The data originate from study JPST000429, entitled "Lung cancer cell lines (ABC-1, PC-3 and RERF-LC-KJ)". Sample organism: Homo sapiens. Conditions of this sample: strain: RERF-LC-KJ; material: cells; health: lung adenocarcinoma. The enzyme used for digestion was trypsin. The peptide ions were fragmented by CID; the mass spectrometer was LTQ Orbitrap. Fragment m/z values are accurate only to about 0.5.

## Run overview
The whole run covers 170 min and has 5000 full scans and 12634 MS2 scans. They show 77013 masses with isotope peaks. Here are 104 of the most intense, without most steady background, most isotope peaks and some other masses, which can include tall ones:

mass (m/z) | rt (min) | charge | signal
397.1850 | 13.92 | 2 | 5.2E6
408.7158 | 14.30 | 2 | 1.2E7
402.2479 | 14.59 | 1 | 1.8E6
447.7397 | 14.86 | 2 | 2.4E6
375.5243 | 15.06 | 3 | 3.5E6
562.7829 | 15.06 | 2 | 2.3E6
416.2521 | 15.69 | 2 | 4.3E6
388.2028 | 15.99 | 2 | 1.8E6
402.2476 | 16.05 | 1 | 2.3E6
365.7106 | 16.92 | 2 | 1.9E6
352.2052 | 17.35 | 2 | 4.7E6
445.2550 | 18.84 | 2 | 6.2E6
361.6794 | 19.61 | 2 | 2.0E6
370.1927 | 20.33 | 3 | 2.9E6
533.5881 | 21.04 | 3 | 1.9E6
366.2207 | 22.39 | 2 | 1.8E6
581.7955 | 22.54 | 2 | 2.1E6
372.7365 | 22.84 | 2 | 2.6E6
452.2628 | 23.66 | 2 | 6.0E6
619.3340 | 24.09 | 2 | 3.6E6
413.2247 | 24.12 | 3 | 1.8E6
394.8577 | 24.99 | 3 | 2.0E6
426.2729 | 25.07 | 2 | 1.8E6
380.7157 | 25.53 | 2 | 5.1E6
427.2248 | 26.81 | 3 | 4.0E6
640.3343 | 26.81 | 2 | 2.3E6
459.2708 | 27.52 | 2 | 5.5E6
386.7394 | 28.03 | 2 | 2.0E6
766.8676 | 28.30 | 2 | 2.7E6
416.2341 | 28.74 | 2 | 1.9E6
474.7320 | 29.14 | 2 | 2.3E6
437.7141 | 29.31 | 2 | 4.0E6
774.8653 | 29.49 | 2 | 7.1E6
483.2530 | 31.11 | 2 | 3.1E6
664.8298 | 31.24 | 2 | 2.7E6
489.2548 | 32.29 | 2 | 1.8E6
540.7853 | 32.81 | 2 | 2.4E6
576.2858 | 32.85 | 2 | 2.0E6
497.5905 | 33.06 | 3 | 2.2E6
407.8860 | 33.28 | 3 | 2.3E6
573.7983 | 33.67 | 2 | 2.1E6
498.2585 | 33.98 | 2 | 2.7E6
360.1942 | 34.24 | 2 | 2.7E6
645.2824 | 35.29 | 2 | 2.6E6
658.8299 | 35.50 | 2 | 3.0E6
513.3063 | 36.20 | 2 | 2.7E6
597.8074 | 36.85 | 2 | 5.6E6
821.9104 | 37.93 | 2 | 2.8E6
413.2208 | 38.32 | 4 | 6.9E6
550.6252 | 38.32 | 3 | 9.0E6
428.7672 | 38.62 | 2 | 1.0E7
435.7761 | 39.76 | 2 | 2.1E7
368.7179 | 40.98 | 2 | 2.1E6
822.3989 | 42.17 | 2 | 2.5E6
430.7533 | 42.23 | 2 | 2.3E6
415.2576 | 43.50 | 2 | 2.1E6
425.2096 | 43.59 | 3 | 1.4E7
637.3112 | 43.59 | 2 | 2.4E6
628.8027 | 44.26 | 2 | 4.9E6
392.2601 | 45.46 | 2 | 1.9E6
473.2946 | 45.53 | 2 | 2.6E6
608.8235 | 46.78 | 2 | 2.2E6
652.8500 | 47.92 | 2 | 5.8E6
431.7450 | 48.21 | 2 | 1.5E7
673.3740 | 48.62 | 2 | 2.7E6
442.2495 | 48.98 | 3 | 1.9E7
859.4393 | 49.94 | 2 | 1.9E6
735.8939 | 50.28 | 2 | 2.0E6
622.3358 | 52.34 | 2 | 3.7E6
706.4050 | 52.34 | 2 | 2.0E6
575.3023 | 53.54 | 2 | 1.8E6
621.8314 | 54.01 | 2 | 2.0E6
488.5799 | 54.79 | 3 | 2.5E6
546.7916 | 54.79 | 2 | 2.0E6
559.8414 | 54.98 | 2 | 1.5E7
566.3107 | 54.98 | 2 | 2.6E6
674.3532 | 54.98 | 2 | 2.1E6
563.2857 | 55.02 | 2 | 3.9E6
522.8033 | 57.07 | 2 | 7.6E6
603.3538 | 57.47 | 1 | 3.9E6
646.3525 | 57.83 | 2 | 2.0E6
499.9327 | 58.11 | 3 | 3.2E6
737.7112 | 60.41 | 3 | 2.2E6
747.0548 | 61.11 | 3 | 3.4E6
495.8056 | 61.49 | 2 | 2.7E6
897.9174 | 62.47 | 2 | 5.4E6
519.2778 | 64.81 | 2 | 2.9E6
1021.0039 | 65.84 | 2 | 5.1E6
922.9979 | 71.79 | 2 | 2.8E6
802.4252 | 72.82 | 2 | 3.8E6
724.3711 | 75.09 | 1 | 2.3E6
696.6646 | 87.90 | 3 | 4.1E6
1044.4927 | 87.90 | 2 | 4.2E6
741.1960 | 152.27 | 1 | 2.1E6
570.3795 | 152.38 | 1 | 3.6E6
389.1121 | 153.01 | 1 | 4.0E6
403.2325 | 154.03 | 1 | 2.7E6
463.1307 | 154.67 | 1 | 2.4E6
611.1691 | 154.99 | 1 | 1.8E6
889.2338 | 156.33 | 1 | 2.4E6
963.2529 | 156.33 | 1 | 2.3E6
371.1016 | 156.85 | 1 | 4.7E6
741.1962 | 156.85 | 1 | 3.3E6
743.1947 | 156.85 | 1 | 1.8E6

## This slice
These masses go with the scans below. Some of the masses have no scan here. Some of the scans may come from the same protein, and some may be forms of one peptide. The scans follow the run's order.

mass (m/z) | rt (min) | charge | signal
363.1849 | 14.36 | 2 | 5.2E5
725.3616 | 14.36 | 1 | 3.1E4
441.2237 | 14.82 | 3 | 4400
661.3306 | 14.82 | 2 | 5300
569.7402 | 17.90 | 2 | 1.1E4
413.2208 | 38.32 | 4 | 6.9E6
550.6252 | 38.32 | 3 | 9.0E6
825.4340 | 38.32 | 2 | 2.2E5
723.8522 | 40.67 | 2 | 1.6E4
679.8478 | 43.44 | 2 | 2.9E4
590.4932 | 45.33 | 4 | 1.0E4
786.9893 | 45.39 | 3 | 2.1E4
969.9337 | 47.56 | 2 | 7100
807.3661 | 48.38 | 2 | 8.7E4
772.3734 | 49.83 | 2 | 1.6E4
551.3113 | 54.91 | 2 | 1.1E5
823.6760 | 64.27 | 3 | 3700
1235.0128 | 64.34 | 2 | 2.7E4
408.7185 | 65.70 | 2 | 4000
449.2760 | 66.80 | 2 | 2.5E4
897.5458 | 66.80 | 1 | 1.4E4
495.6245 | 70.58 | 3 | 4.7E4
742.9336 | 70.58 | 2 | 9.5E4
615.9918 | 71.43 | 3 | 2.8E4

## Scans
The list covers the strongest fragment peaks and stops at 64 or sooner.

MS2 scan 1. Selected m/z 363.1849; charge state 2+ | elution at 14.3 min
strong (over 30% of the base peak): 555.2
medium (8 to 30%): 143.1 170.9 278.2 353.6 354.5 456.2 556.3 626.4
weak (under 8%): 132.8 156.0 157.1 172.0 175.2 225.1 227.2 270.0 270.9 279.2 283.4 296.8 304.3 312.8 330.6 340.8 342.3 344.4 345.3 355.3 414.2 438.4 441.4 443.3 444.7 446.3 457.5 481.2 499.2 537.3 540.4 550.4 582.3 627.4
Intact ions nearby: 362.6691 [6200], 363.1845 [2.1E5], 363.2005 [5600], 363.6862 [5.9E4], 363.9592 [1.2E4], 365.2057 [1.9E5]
Peptide: VAVNDAH, 99%
Protein: Galectin-3 (LGALS3, P17931)
Annotation:
m/z 143.1: a2
m/z 170.9: b2
m/z 227.2: y2
m/z 270.0: b3
m/z 278.2: y5 2+
m/z 342.3: y3
m/z 354.5: precursor-H2O 2+
m/z 456.2: y4
m/z 499.2: b5
m/z 555.2: y5
m/z 556.3: y5 iso1
m/z 626.4: y6
m/z 627.4: y6 iso1

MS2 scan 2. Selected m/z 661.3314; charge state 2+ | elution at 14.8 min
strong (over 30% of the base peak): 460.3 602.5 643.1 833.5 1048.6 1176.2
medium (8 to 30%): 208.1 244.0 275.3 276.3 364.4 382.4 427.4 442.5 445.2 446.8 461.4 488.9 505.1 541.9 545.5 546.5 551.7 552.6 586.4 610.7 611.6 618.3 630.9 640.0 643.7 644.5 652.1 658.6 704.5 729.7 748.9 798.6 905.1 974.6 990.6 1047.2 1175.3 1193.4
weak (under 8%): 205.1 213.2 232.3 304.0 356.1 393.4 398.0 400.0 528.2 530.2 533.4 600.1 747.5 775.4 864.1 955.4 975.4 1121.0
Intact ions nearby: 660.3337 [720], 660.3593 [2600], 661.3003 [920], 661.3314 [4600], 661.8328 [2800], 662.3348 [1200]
Peptide: TTEDKEETIQK, 99%
Protein: DNA-directed RNA polymerase III subunit RPC7-like (POLR3GL, Q9BT43)
Annotation:
m/z 275.3: y2
m/z 304.0: a3
m/z 600.1: y5-H2O
m/z 610.7: y10 2+
m/z 618.3: y5
m/z 652.1: precursor-H2O 2+
m/z 747.5: y6
m/z 833.5: b7
m/z 990.6: y8
m/z 1047.2: b9
m/z 1175.3: b10

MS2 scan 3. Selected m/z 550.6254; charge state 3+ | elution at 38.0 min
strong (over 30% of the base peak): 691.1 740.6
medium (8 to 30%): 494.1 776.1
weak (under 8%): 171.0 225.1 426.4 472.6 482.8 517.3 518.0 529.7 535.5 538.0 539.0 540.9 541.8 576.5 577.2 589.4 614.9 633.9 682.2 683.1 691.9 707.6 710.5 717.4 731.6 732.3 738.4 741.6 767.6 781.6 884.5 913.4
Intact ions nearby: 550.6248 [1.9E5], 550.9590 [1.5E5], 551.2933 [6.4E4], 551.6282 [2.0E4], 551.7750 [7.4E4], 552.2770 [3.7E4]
Peptide: VAVNDAHLLQYNHR, 99%
Protein: Galectin-3 (LGALS3, P17931)
Annotation:
m/z 171.0: b2
m/z 494.1: y12 3+
m/z 576.5: y9 2+
m/z 589.4: y4
m/z 633.9: y10 2+
m/z 691.1: y11 2+
m/z 717.4: y5
m/z 731.6: y12-H2O 2+
m/z 740.6: y12 2+
m/z 776.1: y13 2+

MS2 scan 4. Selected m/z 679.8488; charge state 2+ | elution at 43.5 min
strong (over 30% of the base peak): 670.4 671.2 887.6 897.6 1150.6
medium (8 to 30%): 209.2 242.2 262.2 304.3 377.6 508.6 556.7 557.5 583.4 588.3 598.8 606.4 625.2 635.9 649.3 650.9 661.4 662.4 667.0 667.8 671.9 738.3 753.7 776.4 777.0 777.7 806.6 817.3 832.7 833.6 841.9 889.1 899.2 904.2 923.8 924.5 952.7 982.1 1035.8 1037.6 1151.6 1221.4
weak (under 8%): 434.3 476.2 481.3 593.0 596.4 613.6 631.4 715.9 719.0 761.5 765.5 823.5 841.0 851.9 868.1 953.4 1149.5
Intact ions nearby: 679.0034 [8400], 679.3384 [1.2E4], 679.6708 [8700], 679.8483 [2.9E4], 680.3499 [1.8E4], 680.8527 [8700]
Peptide: IKEVQYEM[+15.9949]FR, 70%
Protein: Teneurin-2 (TENM2, Q9NT68), if the peptide is right
Annotation:
m/z 242.2: b2
m/z 304.3: y2-H2O
m/z 593.0: b9 2+
m/z 671.2: precursor-H2O 2+
m/z 1037.6: b8

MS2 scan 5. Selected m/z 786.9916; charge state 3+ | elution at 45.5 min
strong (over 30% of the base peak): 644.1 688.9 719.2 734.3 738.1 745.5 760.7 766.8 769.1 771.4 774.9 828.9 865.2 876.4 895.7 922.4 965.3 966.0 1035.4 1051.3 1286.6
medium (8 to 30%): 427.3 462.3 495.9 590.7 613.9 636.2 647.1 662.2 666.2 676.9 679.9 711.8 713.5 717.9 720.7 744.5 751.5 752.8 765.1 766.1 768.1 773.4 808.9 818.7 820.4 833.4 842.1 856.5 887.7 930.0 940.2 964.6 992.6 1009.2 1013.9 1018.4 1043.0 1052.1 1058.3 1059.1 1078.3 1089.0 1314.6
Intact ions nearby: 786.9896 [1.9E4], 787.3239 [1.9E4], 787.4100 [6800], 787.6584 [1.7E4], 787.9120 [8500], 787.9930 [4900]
Peptide: EQEEM[+15.9949]M[+15.9949]QEQEEKMGEQEGK, 85%
Protein: Golgin subfamily A member 6-like protein 24 (GOLGA6L24, P0DX00) (or a close relative)
Annotation:
m/z 647.1: y11 2+ or y6
m/z 922.4: y15 2+
m/z 1013.9: b16 2+
m/z 1035.4: y9
m/z 1051.3: y17 2+
m/z 1078.3: b17 2+

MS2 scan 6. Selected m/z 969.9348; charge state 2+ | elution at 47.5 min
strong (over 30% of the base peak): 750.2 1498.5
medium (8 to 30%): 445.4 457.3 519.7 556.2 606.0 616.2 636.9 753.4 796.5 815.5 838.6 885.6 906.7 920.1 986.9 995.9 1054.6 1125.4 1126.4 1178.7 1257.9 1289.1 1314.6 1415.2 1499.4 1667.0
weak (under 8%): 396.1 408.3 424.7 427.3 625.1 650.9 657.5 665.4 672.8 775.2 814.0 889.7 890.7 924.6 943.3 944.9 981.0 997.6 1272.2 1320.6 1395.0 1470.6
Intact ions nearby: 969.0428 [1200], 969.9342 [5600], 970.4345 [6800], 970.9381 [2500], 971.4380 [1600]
Peptide: GIAAQPLYAGYC[+71.0371]NHENM[+15.9949], 90%
Protein: Beta-hexosaminidase subunit beta (HEXB, P07686)
Annotation:
m/z 750.2: y12 2+
m/z 796.5: b8-H2O
m/z 814.0: y13 2+
m/z 885.6: b9
m/z 924.6: b10-H2O
m/z 1054.6: y8
m/z 1125.4: y9
m/z 1126.4: y9 iso1
m/z 1498.5: y12
m/z 1499.4: y12 iso1

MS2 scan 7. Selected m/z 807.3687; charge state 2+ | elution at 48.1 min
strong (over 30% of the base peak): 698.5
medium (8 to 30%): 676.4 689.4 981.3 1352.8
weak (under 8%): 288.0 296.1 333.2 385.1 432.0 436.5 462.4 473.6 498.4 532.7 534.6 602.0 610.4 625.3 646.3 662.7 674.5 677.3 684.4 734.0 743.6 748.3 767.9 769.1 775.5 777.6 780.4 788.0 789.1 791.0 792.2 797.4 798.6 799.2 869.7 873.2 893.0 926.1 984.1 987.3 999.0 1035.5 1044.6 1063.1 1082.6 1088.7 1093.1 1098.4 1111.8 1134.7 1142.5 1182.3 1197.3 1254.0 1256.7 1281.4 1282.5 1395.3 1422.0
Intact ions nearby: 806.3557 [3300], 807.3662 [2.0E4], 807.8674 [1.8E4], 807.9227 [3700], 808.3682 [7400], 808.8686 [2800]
Peptide: FAPTDTSDM[+15.9949]EAVWK, 99%
Protein: Vesicle-associated membrane protein-associated protein B/C (VAPB, O95292)
Annotation:
m/z 333.2: y2
m/z 432.0: y3
m/z 689.4: y12-H2O 2+
m/z 698.5: y12 2+
m/z 734.0: y13 2+
m/z 981.3: y8
m/z 1182.3: b11
m/z 1197.3: y10

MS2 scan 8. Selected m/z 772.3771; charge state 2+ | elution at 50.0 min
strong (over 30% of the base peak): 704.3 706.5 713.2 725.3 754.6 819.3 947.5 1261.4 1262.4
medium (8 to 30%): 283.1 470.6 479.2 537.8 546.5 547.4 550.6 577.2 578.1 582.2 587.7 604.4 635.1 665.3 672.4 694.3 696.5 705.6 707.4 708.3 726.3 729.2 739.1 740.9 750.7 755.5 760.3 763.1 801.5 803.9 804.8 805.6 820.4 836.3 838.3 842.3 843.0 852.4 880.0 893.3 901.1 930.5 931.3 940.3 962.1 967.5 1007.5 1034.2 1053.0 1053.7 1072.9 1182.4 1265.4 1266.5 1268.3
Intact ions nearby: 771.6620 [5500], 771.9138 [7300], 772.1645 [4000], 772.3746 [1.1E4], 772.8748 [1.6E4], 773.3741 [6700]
Peptide: LM[+15.9949]TTNEIQSNIYT, 99%
Protein: Proteasome assembly chaperone 1 (PSMG1, O95456)
Annotation:
m/z 283.1: y2
m/z 577.2: b5
m/z 725.3: y6
m/z 726.3: y6 iso1
m/z 819.3: b7
m/z 820.4: b7 iso1
m/z 838.3: y7
m/z 947.5: b8
m/z 967.5: y8
m/z 1034.2: b9
m/z 1182.4: y10
m/z 1261.4: b11
m/z 1262.4: b11 iso1

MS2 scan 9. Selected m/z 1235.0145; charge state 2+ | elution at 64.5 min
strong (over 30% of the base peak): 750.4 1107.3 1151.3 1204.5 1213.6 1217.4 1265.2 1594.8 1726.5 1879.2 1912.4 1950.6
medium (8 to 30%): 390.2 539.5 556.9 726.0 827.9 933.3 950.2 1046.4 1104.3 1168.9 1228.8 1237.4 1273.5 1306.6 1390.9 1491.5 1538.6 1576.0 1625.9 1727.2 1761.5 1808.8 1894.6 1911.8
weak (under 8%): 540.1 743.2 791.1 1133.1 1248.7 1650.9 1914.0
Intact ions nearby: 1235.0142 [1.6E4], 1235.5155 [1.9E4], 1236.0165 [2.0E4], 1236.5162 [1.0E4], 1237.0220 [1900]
Peptide: DNLTLWTSDSAGEEC[+71.0371]DAAEGAEN, 90%
Protein: 14-3-3 protein theta (YWHAQ, P27348)
Annotation:
m/z 390.2: y4
m/z 540.1: b5-NH3
m/z 556.9: b5
m/z 726.0: b6-NH3
m/z 743.2: b6
m/z 933.3: y9-NH3
m/z 950.2: y9
m/z 1046.4: b9
m/z 1204.5: b11
m/z 1265.2: y12
m/z 1491.5: a14
m/z 1538.6: y15
m/z 1726.5: y17
m/z 1808.8: b16
m/z 1894.6: y18-H2O
m/z 1912.4: y18
m/z 1950.6: b18

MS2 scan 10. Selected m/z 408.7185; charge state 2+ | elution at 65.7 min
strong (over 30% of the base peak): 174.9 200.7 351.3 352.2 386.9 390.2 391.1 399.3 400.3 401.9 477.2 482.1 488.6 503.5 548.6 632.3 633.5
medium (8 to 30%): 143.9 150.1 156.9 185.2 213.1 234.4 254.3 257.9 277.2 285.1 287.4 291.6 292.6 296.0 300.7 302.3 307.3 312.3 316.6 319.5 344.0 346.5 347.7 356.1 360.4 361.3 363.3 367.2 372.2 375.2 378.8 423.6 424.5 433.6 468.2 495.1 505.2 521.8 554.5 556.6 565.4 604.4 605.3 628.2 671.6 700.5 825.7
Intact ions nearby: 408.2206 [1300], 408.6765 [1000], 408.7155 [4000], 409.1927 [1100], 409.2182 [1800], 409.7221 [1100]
Peptide: unknown

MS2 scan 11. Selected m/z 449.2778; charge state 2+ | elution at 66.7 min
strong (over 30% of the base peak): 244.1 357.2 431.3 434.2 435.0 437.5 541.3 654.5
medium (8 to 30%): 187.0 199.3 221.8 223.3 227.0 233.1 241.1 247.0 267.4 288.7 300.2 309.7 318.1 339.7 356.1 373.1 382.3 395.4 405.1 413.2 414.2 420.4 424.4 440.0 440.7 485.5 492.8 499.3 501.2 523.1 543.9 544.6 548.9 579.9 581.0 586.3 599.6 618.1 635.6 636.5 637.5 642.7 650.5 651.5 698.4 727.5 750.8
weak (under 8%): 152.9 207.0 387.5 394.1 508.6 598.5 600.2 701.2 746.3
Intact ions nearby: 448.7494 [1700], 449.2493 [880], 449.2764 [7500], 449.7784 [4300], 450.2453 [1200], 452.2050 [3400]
Peptide: VSEPKIPK, 85%
Protein: SWI/SNF-related matrix-associated actin-dependent regulator of chromatin subfamily A member 1 (SMARCA1, P28370)
Annotation:
m/z 187.0: b2
m/z 244.1: y2
m/z 357.2: y3
m/z 413.2: b4
m/z 414.2: b4 iso1
m/z 485.5: y4
m/z 541.3: b5
m/z 654.5: b6

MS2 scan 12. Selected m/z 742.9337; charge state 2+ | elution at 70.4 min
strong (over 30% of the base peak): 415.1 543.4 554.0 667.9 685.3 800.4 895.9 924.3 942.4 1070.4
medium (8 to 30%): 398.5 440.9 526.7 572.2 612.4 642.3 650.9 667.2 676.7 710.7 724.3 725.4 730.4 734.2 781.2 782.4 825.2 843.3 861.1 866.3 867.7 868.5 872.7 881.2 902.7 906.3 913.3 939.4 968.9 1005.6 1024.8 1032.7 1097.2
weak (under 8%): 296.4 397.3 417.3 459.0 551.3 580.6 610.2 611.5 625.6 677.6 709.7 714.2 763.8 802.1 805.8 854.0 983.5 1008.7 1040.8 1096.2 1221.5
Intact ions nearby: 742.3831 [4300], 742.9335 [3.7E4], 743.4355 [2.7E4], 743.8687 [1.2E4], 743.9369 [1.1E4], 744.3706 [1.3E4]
Peptide: MLITILGTVKPNAN, 99%
Protein: Galectin-3 (LGALS3, P17931)
Annotation:
m/z 415.1: y4
m/z 459.0: b4
m/z 543.4: y5
m/z 554.0: b5-H2O
m/z 572.2: b5
m/z 642.3: y6
m/z 667.2: b6-H2O
m/z 685.3: b6
m/z 724.3: b7-H2O
m/z 800.4: y8
m/z 843.3: b8
m/z 913.3: y9
m/z 924.3: b9-H2O
m/z 942.4: b9
m/z 1070.4: b10

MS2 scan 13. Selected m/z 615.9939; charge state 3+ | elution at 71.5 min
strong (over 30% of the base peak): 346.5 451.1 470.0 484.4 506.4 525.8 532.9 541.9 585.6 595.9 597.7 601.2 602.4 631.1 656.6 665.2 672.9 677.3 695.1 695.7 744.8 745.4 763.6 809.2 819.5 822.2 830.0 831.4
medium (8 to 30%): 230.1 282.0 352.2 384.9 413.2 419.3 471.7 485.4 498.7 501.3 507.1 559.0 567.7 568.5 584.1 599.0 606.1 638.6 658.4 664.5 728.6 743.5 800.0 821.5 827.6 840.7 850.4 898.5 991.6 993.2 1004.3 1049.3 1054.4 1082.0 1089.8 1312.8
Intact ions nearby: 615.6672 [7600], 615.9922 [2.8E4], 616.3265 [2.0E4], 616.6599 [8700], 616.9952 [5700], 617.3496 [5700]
Peptide: TQLEQLYQWAQVKPN, 70%
Protein: Glutamate--cysteine ligase regulatory subunit (GCLM, P48507), if the peptide is right
Annotation:
m/z 230.1: y2 or b2
m/z 567.7: y9 2+
m/z 585.6: y5
m/z 595.9: b9 2+
m/z 631.1: b10 2+
m/z 656.6: y6
m/z 695.7: b11 2+
m/z 743.5: y12-H2O 2+
m/z 744.8: b12 2+
m/z 800.0: b13-H2O 2+ or y13-H2O 2+
m/z 809.2: y13 2+ or b13 2+

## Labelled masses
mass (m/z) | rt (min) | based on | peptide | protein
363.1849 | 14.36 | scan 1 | VAVNDAH | LGALS3
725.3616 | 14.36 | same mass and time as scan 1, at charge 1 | VAVNDAH | LGALS3
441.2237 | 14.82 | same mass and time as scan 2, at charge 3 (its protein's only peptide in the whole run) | TTEDKEETIQK | POLR3GL (rests on one peptide)
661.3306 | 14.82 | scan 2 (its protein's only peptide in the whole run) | TTEDKEETIQK | POLR3GL (rests on one peptide)
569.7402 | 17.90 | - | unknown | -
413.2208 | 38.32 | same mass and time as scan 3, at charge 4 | VAVNDAHLLQYNHR | LGALS3
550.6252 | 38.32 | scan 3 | VAVNDAHLLQYNHR | LGALS3
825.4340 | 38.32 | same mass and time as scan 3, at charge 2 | VAVNDAHLLQYNHR | LGALS3
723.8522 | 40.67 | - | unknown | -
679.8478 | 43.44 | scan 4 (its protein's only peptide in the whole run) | IKEVQYEM[+15.9949]FR (uncertain) | TENM2, if the peptide is right (rests on one peptide)
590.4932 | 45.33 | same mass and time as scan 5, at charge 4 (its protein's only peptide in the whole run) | EQEEM[+15.9949]M[+15.9949]QEQEEKMGEQEGK | GOLGA6L24 (or a close relative) (rests on one peptide)
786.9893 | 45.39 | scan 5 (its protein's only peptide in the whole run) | EQEEM[+15.9949]M[+15.9949]QEQEEKMGEQEGK | GOLGA6L24 (or a close relative) (rests on one peptide)
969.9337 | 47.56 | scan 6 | GIAAQPLYAGYC[+71.0371]NHENM[+15.9949] | HEXB
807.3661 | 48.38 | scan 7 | FAPTDTSDM[+15.9949]EAVWK | VAPB
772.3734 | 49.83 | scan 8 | LM[+15.9949]TTNEIQSNIYT | PSMG1
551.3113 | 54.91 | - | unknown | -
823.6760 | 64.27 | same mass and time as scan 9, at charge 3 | DNLTLWTSDSAGEEC[+71.0371]DAAEGAEN | YWHAQ
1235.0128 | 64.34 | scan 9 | DNLTLWTSDSAGEEC[+71.0371]DAAEGAEN | YWHAQ
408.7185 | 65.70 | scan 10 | unknown | -
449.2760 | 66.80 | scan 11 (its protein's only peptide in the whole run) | VSEPKIPK | SMARCA1 (rests on one peptide)
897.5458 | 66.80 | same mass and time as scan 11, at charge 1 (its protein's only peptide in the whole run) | VSEPKIPK | SMARCA1 (rests on one peptide)
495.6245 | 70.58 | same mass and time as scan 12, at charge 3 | MLITILGTVKPNAN | LGALS3
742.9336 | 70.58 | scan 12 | MLITILGTVKPNAN | LGALS3
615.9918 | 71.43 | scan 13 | TQLEQLYQWAQVKPN (uncertain) | GCLM, if the peptide is right

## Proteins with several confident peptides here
- Scans 1, 3 and 12: 3 peptides of Galectin-3 (LGALS3, P17931). These scans cover residues 130-143 and 211-224 of its 250 residues.